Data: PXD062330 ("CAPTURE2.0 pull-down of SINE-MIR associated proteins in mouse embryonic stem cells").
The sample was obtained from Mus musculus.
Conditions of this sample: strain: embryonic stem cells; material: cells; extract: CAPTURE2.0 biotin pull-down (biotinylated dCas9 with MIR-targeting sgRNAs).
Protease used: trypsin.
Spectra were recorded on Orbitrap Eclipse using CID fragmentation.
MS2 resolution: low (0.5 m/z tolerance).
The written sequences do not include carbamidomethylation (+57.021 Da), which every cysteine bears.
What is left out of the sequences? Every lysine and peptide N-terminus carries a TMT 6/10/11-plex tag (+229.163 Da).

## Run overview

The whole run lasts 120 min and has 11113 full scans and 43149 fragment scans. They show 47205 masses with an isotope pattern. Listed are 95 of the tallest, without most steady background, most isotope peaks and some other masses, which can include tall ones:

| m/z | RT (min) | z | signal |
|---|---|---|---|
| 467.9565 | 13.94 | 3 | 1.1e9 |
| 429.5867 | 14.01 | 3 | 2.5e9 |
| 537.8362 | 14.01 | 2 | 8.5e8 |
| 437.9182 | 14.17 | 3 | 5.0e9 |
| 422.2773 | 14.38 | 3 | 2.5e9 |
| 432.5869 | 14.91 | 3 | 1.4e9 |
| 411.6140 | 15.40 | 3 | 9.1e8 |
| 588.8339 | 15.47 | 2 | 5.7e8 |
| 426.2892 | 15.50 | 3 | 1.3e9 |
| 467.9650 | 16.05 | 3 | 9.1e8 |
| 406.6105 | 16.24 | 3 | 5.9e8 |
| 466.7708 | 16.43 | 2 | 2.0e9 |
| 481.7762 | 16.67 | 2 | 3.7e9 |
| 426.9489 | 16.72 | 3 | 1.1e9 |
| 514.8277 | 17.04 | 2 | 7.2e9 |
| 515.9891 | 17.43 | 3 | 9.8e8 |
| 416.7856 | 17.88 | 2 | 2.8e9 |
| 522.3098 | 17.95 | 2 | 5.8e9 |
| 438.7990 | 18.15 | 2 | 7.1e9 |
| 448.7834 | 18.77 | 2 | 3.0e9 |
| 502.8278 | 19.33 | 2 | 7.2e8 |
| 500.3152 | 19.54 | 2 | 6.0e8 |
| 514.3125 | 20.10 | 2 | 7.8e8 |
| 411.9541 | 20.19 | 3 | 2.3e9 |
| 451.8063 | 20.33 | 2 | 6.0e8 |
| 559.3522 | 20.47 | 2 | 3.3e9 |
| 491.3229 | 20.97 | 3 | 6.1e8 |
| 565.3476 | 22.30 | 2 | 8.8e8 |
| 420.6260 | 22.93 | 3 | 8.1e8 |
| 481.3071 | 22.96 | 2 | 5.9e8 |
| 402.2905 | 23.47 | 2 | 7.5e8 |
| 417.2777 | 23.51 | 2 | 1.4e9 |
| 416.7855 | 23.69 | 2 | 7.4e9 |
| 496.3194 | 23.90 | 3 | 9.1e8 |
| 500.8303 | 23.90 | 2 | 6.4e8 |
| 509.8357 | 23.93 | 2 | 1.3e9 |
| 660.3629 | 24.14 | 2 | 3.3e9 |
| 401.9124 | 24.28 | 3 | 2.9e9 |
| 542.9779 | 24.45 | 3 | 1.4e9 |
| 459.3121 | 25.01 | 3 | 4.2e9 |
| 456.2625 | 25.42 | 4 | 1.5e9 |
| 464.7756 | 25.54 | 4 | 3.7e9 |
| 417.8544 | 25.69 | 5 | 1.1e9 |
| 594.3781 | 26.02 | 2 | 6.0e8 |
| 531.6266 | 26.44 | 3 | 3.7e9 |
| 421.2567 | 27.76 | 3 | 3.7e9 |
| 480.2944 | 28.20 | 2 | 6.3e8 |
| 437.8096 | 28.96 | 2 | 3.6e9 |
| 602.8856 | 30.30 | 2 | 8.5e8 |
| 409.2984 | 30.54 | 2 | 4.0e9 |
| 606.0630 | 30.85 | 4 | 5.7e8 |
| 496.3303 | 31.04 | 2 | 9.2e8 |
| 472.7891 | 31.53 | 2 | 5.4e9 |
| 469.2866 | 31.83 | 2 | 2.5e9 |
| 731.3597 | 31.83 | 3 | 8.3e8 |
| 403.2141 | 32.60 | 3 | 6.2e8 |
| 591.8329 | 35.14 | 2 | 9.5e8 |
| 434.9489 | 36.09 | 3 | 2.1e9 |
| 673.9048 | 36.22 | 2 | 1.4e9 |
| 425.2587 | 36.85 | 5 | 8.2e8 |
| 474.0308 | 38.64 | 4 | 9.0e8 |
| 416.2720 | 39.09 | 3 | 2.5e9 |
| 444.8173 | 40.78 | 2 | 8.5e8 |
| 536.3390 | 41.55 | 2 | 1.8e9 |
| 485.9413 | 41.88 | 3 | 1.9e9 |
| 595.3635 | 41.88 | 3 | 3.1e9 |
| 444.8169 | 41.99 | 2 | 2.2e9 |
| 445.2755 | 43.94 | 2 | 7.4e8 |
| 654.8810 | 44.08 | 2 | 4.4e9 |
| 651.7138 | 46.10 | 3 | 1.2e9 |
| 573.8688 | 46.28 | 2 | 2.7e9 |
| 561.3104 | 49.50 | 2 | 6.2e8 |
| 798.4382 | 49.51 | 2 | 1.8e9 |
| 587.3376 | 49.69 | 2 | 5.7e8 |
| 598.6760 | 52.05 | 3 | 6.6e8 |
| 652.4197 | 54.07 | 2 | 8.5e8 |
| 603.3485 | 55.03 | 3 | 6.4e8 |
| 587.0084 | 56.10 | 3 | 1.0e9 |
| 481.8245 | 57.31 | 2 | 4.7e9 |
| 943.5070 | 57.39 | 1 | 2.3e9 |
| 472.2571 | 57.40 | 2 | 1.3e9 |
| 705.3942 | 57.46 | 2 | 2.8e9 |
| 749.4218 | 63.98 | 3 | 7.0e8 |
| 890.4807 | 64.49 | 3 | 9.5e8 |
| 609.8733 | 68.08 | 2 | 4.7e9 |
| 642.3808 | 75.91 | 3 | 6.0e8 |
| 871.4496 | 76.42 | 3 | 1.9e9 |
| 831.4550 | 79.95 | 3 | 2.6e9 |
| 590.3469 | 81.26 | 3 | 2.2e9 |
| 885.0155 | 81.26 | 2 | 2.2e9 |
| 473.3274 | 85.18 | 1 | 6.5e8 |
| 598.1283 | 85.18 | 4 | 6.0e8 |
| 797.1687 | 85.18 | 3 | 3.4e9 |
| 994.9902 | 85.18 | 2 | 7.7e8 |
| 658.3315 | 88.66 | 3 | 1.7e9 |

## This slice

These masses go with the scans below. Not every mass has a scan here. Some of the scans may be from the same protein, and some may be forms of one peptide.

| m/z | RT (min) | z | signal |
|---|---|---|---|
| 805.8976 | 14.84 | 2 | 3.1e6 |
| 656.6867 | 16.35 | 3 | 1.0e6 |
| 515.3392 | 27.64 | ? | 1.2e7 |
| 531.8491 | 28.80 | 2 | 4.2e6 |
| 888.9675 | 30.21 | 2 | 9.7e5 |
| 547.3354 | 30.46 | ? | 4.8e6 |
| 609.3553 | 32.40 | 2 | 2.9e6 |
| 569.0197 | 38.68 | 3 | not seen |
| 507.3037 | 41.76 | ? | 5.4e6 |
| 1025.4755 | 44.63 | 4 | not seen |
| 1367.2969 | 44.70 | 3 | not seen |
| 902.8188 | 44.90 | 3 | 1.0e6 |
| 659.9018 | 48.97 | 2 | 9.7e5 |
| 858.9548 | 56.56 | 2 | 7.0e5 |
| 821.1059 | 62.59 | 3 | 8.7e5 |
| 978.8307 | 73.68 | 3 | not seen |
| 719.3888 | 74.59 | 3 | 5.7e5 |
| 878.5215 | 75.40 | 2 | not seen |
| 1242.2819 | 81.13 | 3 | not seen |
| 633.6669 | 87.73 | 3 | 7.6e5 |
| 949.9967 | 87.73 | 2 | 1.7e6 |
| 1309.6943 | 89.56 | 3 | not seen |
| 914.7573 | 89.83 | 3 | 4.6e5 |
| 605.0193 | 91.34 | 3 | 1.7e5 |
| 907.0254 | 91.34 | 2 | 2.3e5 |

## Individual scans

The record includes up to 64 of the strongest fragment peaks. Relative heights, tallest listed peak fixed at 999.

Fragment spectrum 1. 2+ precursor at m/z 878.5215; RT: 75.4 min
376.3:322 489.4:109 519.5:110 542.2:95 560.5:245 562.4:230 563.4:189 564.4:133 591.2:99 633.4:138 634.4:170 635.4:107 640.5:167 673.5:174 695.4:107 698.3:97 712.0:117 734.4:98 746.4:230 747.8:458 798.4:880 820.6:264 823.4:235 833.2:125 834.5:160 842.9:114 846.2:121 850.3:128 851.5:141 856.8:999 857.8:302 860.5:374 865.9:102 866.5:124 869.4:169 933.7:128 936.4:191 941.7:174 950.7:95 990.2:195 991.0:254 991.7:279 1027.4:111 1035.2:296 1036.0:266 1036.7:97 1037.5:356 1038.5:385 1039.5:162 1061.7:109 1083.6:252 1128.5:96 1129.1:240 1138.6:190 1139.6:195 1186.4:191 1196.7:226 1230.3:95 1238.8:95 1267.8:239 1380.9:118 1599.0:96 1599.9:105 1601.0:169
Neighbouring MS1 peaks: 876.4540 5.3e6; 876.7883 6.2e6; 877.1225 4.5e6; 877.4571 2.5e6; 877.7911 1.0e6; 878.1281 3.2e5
Suggested sequence: SYSQQLFLALK
ID confidence: 0.99
Close rivals: nothing close
From: Serine/threonine-protein kinase PRP4 homolog (Prp4k, Q61136)
Marked peaks: y1 376.3, y2 489.4, y3 560.5, y4 673.5, b4 695.4, y5 820.6, b5 823.4, precursor-H2O++ 869.4, y6 933.7, b6 936.4, y7 1061.7, b7 1083.6, b8 1196.7, b9 1267.8, b10 1380.9

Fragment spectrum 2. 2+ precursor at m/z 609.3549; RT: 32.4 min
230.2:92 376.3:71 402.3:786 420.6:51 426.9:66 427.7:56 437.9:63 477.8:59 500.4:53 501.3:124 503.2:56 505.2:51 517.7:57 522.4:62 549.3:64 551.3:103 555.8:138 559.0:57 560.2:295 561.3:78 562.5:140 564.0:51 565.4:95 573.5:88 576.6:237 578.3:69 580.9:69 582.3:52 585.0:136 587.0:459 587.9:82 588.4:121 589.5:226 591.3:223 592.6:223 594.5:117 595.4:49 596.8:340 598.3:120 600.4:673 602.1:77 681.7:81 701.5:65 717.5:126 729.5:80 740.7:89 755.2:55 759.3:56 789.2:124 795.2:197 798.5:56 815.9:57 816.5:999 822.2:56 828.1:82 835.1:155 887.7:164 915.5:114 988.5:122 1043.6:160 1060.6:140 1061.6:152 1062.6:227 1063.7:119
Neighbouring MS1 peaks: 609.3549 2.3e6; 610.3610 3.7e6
Suggested sequence: TGLVTDVQR
ID confidence: 0.99
Close rivals: nothing close
From: BUD13 homolog (Bud13, Q8R149)
Marked peaks: y3 402.3, b3 501.3, b4-H2O 582.3, b5 701.5, y6 717.5, b6-H2O 798.5, b6 816.5, b7 915.5, b8 1043.6

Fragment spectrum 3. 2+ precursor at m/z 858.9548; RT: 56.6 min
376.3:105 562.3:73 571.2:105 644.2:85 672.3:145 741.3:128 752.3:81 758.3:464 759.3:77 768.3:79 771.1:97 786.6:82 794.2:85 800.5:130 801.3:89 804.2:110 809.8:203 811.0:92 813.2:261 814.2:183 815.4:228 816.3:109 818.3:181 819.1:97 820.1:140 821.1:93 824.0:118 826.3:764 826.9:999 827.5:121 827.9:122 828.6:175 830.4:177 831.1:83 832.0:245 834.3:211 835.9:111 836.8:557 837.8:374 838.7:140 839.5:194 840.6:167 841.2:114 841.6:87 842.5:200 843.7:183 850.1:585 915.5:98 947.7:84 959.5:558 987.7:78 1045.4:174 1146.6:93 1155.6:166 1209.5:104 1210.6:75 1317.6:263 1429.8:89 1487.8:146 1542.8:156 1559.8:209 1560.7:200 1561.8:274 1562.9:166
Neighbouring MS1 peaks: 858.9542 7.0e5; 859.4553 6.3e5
Suggested sequence: GLGNTWTPVCNIR
ID confidence: 0.99
Close rivals: nothing close
From: WD repeat and HMG-box DNA-binding protein 1 (Wdhd1, P59328)
Marked peaks: y4 562.3, b4 571.2, y5-NH3 or a5 644.2, b5 672.3, y6-NH3 741.3, y6 758.3, y6 isotope 759.3, precursor-H2O++ 850.1, b7 959.5, y8 1045.4, y9 1146.6, b9 1155.6, y11 1317.6, b11 1429.8, b12 1542.8

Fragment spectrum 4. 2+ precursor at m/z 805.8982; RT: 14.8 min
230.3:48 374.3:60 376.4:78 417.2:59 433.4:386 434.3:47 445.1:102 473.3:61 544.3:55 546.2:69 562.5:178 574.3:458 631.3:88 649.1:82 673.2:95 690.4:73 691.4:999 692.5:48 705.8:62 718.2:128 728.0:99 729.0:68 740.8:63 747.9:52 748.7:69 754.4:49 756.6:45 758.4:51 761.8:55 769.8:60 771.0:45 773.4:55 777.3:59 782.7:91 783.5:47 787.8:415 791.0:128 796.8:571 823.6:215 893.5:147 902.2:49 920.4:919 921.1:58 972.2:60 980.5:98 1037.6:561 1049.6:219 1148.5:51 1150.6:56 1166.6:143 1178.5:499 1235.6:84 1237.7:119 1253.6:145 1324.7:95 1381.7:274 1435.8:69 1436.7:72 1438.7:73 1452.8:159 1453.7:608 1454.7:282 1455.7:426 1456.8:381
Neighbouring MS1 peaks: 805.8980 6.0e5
Suggested sequence: GSAEGSSDEEGK
ID confidence: 0.99
Close rivals: nothing close
From: Hepatoma-derived growth factor (Hdgf, P51859)
Marked peaks: b2 374.3, y1 376.4, a3 417.2, y2 433.4, y2 isotope 434.3, b3 445.1, y3-H2O 544.3, a4 546.2, y3 562.5, b4 574.3, b5 631.3, a6 690.4, y4 691.4, y4 isotope 692.5, b6 718.2, precursor-H2O++ 796.8, y6 893.5, b8 920.4, y7 980.5, y8 1037.6, b9 1049.6, y9-H2O 1148.5, a10 1150.6, y9 1166.6, b10 1178.5, b11 1235.6, y10 1237.7, y11 1324.7

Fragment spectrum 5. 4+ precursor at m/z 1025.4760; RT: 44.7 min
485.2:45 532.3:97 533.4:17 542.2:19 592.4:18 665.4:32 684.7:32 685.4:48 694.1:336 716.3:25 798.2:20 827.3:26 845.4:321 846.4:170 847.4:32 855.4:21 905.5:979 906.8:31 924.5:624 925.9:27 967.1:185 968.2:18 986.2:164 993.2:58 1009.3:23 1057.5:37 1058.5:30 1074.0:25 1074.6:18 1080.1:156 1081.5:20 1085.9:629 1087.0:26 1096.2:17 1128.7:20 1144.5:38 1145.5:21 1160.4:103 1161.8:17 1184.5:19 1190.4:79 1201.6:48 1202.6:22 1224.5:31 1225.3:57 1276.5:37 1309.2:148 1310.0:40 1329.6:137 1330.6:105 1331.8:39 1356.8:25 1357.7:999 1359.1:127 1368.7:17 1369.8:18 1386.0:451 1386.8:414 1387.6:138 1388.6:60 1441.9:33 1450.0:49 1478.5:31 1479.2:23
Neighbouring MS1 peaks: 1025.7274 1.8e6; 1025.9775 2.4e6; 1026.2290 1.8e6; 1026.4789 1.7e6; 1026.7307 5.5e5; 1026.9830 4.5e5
Suggested sequence: NSTPSEPDSGQGPPAEEEEGEEEAAKEEAEAQGVR
ID confidence: 0.90
Close rivals: nothing close
From: Hepatoma-derived growth factor (Hdgf, P51859)
Marked peaks: b3 532.3, b3 isotope 533.4, b12++ 694.1, b5 716.3, b6 845.4, b6 isotope 846.4, y23+++ 905.5, y24+++ or b7-H2O 924.5, y26+++ 986.2, b8 1057.5, b8 isotope 1058.5, y29+++ 1085.9, b9 1144.5, b9 isotope 1145.5, y19++ 1160.4, b10 1201.6, b10 isotope 1202.6, y20++ 1224.5, b11 1329.6, b11 isotope 1330.6, y24++ 1386.0

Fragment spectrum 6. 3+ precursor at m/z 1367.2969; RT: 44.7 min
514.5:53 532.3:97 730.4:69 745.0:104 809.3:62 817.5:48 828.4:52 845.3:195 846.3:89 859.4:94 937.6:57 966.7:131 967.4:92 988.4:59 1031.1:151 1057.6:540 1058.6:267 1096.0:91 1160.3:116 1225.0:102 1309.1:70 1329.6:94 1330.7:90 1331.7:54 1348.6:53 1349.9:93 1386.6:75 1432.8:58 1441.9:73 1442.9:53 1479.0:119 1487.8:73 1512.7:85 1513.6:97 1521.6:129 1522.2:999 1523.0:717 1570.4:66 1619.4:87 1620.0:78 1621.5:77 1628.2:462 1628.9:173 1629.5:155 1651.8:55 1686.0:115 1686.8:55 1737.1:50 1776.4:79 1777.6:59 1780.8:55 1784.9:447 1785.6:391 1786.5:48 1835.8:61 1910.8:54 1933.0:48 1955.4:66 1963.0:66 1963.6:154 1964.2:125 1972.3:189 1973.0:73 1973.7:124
Suggested sequence: no confident match

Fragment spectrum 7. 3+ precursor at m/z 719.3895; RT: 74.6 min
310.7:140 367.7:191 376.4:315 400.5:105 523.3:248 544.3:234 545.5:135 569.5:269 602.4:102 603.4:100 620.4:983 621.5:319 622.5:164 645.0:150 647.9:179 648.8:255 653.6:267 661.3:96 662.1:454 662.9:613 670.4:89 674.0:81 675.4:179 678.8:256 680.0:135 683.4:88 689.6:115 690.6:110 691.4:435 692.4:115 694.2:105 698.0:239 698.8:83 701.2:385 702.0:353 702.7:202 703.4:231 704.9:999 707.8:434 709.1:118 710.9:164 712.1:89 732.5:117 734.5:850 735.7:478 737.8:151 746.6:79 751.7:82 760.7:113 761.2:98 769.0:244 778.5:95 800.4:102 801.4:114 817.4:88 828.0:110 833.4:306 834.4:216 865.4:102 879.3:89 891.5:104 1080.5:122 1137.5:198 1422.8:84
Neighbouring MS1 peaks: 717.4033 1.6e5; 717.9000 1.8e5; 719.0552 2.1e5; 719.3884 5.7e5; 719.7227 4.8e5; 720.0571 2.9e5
Suggested sequence: SGAVFSSSQGWVNPFK
ID confidence: 0.99
Close rivals: nothing close
From: WD repeat and HMG-box DNA-binding protein 1 (Wdhd1, P59328)
Marked peaks: y3++ 310.7, y4++ 367.7, y1 376.4, y2 523.3, b4 544.3, b10++ 569.5, y3-H2O 602.4, y3 620.4, y3 isotope 621.5, b11-H2O++ 653.6, b11++ 662.1, b5 691.4, b5 isotope 692.4, y4 734.5, b13++ 769.0, b6 778.5, b14++ 817.4, y5 833.4, b7 865.4, b9 1080.5, b10 1137.5, b12 1422.8

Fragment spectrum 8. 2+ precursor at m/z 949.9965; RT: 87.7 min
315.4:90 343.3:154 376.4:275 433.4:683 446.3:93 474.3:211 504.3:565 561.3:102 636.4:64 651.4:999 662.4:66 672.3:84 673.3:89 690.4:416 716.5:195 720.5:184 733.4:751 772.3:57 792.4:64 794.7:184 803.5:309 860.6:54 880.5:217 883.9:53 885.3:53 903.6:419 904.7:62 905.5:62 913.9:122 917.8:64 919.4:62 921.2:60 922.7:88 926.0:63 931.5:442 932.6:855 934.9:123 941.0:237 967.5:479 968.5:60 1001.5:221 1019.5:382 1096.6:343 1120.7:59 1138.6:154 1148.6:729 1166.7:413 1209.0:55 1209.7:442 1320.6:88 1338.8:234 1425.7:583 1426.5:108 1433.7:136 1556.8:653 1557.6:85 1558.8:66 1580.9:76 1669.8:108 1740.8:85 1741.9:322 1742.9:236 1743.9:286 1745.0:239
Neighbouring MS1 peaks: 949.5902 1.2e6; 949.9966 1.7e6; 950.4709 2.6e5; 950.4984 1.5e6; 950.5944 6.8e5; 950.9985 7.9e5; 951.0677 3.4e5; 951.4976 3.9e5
Suggested sequence: LMSELESFPGLFSGR
ID confidence: 0.99
Close rivals: nothing close
From: Cell division cycle-associated protein 7 (Cdca7, Q9D0M2)
Marked peaks: a1 315.4, b1 343.3, a2 446.3, b2 474.3, b3 561.3, y6 636.4, a4 662.4, b4-H2O 672.3, b4 690.4, y7-NH3 716.5, y7 733.4, b5 803.5, y8 880.5, b6 932.6, precursor-H2O++ 941.0, y9 967.5, y9 isotope 968.5, b7-H2O 1001.5, b7 1019.5, y10 1096.6, b8-H2O 1148.6, b8 1166.7, y11 1209.7, b10 1320.6, y12 1338.8, y13 1425.7, b11 1433.7, y14 1556.8, y14 isotope 1557.6, b12 1580.9

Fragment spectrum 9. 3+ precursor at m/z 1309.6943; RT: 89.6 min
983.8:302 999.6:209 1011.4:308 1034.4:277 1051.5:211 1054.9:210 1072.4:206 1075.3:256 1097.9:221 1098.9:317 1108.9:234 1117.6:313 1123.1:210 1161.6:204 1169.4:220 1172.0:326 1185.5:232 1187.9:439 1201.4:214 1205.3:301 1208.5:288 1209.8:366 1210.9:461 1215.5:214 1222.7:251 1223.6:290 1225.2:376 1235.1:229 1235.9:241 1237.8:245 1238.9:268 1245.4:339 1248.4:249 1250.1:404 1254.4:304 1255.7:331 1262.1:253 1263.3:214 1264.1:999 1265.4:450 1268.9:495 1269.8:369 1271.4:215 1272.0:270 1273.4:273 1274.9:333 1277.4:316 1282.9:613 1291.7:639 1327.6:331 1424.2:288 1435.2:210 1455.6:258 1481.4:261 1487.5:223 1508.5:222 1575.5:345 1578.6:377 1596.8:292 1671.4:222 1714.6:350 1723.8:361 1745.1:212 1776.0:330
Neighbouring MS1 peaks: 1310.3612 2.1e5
Suggested sequence: no confident match

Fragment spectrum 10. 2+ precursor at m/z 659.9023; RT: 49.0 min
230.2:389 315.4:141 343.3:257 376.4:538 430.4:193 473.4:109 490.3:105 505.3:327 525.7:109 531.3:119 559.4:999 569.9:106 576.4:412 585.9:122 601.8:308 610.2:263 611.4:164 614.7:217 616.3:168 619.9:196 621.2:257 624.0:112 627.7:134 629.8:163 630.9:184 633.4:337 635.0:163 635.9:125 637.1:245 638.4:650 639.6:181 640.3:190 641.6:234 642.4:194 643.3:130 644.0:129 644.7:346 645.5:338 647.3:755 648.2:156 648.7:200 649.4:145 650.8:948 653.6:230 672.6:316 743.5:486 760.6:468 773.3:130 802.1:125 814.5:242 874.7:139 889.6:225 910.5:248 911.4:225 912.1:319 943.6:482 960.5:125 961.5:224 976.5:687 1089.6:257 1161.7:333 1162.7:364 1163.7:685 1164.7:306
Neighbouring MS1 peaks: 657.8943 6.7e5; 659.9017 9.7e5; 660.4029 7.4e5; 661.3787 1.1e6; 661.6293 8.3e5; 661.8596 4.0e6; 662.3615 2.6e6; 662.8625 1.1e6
Suggested sequence: LSELAAEK
ID confidence: 0.99
Close rivals: nothing close
From: WD repeat and HMG-box DNA-binding protein 1 (Wdhd1, P59328)
Marked peaks: a1 315.4, b1 343.3, y1 376.4, b2 430.4, y2 505.3, a3 531.3, b3 559.4, y3 576.4, y4 647.3, y4 isotope 648.2, precursor-H2O++ 650.8, b4 672.6, b5 743.5, y5 760.6, b6 814.5, y6 889.6, b7 943.6, y7 976.5

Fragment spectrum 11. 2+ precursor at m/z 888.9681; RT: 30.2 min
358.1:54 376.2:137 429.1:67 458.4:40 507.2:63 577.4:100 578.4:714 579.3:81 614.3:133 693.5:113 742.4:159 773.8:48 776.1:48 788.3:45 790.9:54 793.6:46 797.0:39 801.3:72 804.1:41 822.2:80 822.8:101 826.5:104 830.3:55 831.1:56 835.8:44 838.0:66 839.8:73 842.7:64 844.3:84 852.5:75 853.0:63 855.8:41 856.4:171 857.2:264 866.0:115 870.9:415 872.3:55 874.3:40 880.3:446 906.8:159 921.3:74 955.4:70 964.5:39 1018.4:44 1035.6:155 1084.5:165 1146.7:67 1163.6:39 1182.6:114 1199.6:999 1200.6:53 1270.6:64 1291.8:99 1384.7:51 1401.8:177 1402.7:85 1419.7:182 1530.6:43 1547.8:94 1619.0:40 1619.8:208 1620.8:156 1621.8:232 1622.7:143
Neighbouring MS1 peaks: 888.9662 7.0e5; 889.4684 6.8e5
Suggested sequence: QQQQNVEDAMK
ID confidence: 0.99
Close rivals: nothing close
From: BUD13 homolog (Bud13, Q8R149)
Marked peaks: b1 358.1, y1 376.2, a2 458.4, y2 507.2, y3 578.4, y3 isotope 579.3, b3 614.3, y4 693.5, b4 742.4, b5 856.4, precursor-H2O++ 880.3, y6 921.3, b6 955.4, y7 1035.6, b7 1084.5, y8-NH3 1146.7, y8 1163.6, b8-NH3 1182.6, b8 1199.6, b8 isotope 1200.6, b9 1270.6, y9 1291.8, b10-NH3 1384.7, b10 or y10-H2O 1401.8, y10 1419.7

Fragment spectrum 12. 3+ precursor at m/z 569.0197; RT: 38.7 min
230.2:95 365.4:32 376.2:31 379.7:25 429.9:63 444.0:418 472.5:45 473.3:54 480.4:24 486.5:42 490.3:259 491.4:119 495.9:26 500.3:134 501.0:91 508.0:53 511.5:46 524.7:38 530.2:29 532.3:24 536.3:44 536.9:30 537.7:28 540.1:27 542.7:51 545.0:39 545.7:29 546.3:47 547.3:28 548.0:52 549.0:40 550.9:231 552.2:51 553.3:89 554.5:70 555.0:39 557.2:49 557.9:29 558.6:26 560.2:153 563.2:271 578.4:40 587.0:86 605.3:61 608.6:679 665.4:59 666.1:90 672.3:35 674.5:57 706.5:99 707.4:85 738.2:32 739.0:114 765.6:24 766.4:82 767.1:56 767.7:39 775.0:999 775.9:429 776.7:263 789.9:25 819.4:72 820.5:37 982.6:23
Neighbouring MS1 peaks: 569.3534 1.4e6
Suggested sequence: GKLEITDNK
ID confidence: 0.99
Close rivals: nothing close
From: Serine/threonine-protein kinase PRP4 homolog (Prp4k, Q61136)
Marked peaks: y1 376.2, b4++ 444.0, y2 490.3, b5++ 500.3, b6++ 550.9, precursor-H2O+++ 563.2, y3 605.3, b7++ 608.6, b8++ 665.4, y4 706.5, y5 819.4, y5 isotope 820.5

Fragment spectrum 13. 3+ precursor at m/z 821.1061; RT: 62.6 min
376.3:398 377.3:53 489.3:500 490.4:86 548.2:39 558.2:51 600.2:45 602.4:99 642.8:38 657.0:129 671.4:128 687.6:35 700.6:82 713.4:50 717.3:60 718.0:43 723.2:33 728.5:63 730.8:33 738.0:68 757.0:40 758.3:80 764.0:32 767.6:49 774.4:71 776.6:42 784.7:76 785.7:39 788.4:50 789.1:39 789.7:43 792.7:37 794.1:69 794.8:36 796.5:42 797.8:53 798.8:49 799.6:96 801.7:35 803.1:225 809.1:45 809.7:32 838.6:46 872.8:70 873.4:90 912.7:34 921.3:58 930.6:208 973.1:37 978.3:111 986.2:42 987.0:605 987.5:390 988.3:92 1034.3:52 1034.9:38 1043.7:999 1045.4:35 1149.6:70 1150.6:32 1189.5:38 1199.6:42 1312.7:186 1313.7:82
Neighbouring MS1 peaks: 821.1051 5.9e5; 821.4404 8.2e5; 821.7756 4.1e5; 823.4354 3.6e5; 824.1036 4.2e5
Suggested sequence: SQILSDNPDISDETDIIK
ID confidence: 0.99
Close rivals: nothing close
From: WD repeat and HMG-box DNA-binding protein 1 (Wdhd1, P59328)
Marked peaks: y1 376.3, y1 isotope 377.3, y2 489.3, y2 isotope 490.4, y3 602.4, b10++ 657.0, b4 671.4, b11++ 700.6, y11++ 738.0, b5 or b12++ 758.3, y12++ 794.8, b6 or b14++ 873.4, b15++ 930.6, b16++ 987.0, b7 987.5, b7 isotope 988.3, b17++ 1043.7, y8 1149.6, y8 isotope 1150.6, b9 1199.6, b10 1312.7, b10 isotope 1313.7

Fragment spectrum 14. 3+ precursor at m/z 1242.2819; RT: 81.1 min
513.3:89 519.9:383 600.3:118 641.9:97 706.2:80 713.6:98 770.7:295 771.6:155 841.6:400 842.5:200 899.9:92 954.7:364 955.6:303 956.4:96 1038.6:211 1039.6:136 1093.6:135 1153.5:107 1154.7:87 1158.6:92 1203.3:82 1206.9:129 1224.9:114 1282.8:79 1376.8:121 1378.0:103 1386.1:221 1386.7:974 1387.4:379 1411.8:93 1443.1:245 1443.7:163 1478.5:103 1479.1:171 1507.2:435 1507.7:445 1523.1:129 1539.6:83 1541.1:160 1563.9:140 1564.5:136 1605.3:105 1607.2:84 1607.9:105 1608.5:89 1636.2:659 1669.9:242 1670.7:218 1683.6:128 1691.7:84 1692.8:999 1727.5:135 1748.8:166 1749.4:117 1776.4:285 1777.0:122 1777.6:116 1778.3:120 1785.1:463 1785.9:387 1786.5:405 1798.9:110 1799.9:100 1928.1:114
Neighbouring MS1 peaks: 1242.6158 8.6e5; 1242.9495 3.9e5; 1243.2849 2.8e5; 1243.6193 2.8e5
Suggested sequence: ILGSLGALPTEEEEEEEEEEEDKYMLVR
ID confidence: 0.99
Close rivals: nothing close
From: Cell division cycle-associated protein 7 (Cdca7, Q9D0M2)
Marked peaks: b3 513.3, y6++ 519.9, b4 600.3, b5 713.6, b6 770.7, b6 isotope 771.6, b7 841.6, b7 isotope 842.5, b15++ or y12++ 899.9, b8 954.7, y6 1038.6, y6 isotope 1039.6, y7 1153.5, y7 isotope 1154.7, y8 1282.8, y20++ 1386.1, y9 1411.8, y21++ 1443.1, y22++ 1478.5, y23++ 1507.2, b23++ 1523.1, y10 1541.1, y25++ 1607.2, y11 1669.9, y11 isotope 1670.7, y27++ 1691.7, y12 1798.9, y12 isotope 1799.9, y13 1928.1

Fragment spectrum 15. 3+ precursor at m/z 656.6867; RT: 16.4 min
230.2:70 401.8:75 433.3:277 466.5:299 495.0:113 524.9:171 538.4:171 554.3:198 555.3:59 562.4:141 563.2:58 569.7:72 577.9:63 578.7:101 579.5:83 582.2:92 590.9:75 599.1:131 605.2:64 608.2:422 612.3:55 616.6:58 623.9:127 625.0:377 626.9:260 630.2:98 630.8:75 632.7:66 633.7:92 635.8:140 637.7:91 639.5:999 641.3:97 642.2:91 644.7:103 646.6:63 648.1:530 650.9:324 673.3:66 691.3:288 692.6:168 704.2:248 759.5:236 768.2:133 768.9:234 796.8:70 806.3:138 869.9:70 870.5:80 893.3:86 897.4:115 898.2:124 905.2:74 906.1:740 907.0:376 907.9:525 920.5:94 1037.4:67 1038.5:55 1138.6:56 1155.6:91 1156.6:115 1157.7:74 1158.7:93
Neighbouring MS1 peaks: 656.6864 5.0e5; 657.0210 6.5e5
Compared with scan 4, the neutral mass is about 357.26 Da heavier. The peaks in common include scan 4's y2, y3, y6 and y8.
Suggested sequence: KGSAEGSSDEEGK
ID confidence: 0.99
Close rivals: nothing close
From: Hepatoma-derived growth factor (Hdgf, P51859)
Marked peaks: b4++ 401.8, y2 433.3, b5++ 466.5, b6++ 495.0, b7++ 538.4, y3 562.4, y3 isotope 563.2, b8++ 582.2, b9++ 639.5, precursor-H2O+++ 650.9, y4-H2O 673.3, y4 or y12++ 691.3, b10++ 704.2, b11-H2O++ 759.5, b11++ 768.9, b12++ 796.8, y5 806.3, y6 893.3, y8 1037.4, y8 isotope 1038.5

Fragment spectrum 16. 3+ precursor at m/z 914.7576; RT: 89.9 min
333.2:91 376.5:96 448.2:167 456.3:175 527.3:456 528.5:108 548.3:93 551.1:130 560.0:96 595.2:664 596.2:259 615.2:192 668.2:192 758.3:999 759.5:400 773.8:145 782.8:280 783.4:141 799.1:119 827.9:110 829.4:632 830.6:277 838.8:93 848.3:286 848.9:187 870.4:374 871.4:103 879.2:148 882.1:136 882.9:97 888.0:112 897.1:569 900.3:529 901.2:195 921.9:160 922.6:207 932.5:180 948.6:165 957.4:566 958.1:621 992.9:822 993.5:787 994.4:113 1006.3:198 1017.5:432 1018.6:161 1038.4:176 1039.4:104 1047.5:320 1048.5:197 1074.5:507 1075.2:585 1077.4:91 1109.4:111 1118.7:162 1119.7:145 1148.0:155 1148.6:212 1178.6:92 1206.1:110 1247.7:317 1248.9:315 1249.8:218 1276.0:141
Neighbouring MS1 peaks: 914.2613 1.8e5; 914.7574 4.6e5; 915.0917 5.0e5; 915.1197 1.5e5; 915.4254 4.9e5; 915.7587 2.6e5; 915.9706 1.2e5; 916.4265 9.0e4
Suggested sequence: ILAPDMFTESDDMFAAYFDSAR
ID confidence: 0.99
Close rivals: nothing close
From: Serine/threonine-protein kinase PRP4 homolog (Prp4k, Q61136)
Marked peaks: y3 333.2, y4 448.2, b2 456.3, b3 527.3, y5 595.2, y5 isotope 596.2, y6 758.3, y6 isotope 759.5, b12-H2O++ 773.8, b12++ 782.8, y7 829.4, b13++ 848.3, b6 870.4, b6 isotope 871.4, y8 900.3, y8 isotope 901.2, b14++ 921.9, b15-H2O++ 948.6, b15++ 957.4, b16++ 992.9, b7 1017.5, b7 isotope 1018.6, y9 1047.5, y9 isotope 1048.5, b17++ 1074.5, b8 1118.7, b8 isotope 1119.7, b18++ 1148.0, y10 1178.6, b9 1247.7

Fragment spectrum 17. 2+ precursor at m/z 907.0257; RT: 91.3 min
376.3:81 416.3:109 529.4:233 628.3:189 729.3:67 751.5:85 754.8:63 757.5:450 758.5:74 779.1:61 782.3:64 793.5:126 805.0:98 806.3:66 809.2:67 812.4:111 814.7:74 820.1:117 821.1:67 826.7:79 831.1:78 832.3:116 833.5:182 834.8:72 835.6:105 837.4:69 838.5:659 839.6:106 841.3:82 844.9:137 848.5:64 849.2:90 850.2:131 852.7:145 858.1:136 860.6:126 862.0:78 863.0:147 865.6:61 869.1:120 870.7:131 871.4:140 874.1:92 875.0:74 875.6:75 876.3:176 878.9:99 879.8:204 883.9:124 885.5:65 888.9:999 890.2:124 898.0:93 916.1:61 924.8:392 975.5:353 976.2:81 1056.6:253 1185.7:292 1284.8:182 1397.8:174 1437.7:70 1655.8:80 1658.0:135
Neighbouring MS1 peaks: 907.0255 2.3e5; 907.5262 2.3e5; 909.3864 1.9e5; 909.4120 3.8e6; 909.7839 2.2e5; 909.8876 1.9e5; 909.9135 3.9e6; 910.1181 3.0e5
Suggested sequence: WLVEFAPAFFK
ID confidence: 0.99
Close rivals: nothing close
From: ATP-dependent RNA helicase DHX8 (Dhx8, A2A4P0)
Marked peaks: y1 376.3, b1 416.3, b2 529.4, b3 628.3, a4 729.3, b4 757.5, b4 isotope 758.5, y5 838.5, y5 isotope 839.6, precursor-H2O++ 898.0, b6 975.5, y7 1056.6, y8 1185.7, y9 1284.8, y10 1397.8, b10 1437.7

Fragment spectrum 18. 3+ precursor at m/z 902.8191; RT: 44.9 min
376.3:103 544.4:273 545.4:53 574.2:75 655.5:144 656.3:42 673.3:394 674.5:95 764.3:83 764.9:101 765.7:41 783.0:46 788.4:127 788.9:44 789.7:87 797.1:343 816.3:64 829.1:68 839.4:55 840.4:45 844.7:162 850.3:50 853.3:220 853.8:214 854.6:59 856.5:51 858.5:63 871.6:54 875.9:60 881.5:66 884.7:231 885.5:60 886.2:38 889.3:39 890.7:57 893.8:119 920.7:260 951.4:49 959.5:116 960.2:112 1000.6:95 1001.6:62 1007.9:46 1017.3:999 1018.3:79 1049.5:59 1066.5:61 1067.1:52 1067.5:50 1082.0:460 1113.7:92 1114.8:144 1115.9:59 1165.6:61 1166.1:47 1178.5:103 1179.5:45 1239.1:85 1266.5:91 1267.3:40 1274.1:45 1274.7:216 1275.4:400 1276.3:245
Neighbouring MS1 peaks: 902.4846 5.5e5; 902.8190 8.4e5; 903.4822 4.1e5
Suggested sequence: GSAEGSSDEEGKLVIDEPAK selected as M+1
ID confidence: 0.99
Close rivals: nothing close
From: Hepatoma-derived growth factor (Hdgf, P51859)
Marked peaks: y1 376.3, y3 544.4, y3 isotope 545.4, b4 574.2, y4-H2O 655.5, y4-H2O isotope 656.3, y4 673.3, y4 isotope 674.5, y10++ 764.9, b12++ 797.1, y11++ 829.1, b13++ 853.3, y12-H2O++ 884.7, y12++ 893.8, b15++ 959.5, y7 1000.6, y7 isotope 1001.6, b16++ 1017.3, b9 1049.5, y16++ 1066.5, b17++ 1082.0, y8 1113.7, b19++ 1165.6, b10 1178.5, b10 isotope 1179.5

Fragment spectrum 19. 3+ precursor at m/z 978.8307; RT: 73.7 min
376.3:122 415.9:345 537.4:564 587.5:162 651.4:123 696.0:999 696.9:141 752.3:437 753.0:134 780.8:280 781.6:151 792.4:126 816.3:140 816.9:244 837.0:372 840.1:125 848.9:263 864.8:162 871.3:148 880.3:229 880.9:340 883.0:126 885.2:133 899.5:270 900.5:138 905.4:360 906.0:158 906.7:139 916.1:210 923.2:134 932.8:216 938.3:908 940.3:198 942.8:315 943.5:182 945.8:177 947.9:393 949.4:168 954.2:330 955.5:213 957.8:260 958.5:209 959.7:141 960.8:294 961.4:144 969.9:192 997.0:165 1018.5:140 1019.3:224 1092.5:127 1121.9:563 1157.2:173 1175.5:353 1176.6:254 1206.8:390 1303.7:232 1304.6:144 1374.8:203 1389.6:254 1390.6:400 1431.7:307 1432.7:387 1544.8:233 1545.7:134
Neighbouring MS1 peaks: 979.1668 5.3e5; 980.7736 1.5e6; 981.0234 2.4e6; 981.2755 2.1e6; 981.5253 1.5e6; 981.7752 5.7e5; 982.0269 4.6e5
Suggested sequence: KQDQDTTDLGAQFEFTETVFR
ID confidence: 0.99
Close rivals: nothing close
From: BUD13 homolog (Bud13, Q8R149)
Marked peaks: b3++ 415.9, b5++ 537.4, b1 587.5, y5 651.4, b8++ 696.0, y6 752.3, b10++ 780.8, b11++ 816.9, y15++ or b12++ 880.9, y7 899.5, y7 isotope 900.5, b13++ 954.2, b4 958.5, b14++ 1018.5, b15++ 1092.5, y9 1175.5, y9 isotope 1176.6, b17++ 1206.8, y10 1303.7, y10 isotope 1304.6, y11 1374.8, b8 1390.6, y12 1431.7, y13 1544.8, y13 isotope 1545.7

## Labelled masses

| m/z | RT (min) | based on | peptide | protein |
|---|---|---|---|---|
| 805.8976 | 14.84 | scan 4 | GSAEGSSDEEGK | Hdgf |
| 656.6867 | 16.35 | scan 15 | KGSAEGSSDEEGK | Hdgf |
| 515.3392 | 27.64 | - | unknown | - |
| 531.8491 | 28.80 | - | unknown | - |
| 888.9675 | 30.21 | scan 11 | QQQQNVEDAMK | Bud13 |
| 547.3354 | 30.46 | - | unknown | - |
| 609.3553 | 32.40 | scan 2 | TGLVTDVQR | Bud13 |
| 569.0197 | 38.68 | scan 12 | GKLEITDNK | Prp4k |
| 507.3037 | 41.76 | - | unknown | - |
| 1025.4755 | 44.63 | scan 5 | NSTPSEPDSGQGPPAEEEEGEEEAAKEEAEAQGVR | Hdgf |
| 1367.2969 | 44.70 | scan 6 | unknown | - |
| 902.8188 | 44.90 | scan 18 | GSAEGSSDEEGKLVIDEPAK selected as M+1 | Hdgf |
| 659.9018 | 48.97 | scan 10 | LSELAAEK | Wdhd1 |
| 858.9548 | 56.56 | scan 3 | GLGNTWTPVCNIR | Wdhd1 |
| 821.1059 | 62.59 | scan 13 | SQILSDNPDISDETDIIK | Wdhd1 |
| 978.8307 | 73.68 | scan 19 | KQDQDTTDLGAQFEFTETVFR | Bud13 |
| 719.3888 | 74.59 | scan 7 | SGAVFSSSQGWVNPFK | Wdhd1 |
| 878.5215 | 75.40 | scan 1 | SYSQQLFLALK | Prp4k |
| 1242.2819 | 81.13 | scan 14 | ILGSLGALPTEEEEEEEEEEEDKYMLVR | Cdca7 |
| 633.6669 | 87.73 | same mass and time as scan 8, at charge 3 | LMSELESFPGLFSGR | Cdca7 |
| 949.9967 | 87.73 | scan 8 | LMSELESFPGLFSGR | Cdca7 |
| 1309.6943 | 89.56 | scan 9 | unknown | - |
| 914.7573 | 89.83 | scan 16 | ILAPDMFTESDDMFAAYFDSAR | Prp4k |
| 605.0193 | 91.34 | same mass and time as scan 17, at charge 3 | WLVEFAPAFFK | Dhx8 |
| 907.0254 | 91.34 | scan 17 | WLVEFAPAFFK | Dhx8 |

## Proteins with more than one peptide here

- Scans 1, 12 and 16: 3 peptides of Serine/threonine-protein kinase PRP4 homolog (Prp4k, Q61136). These scans cover residues 170-178, 627-648 and 794-804 of its 1007 residues.
- Scans 2, 11 and 19: 3 peptides of BUD13 homolog (Bud13, Q8R149). These scans cover residues 447-455, 462-482 and 524-534 of its 637 residues.
- Scans 3, 7, 10 and 13: 4 peptides of WD repeat and HMG-box DNA-binding protein 1 (Wdhd1, P59328). These scans cover residues 646-658, 805-812, 891-906 and 1020-1037 of its 1117 residues.
- Scans 4, 5, 15 and 18: 4 peptides of Hepatoma-derived growth factor (Hdgf, P51859). These scans cover residues 126-146 and 198-232 of its 237 residues.
- Scans 8 and 14: 2 peptides of Cell division cycle-associated protein 7 (Cdca7, Q9D0M2). These scans cover residues 138-152 and 194-221 of its 382 residues.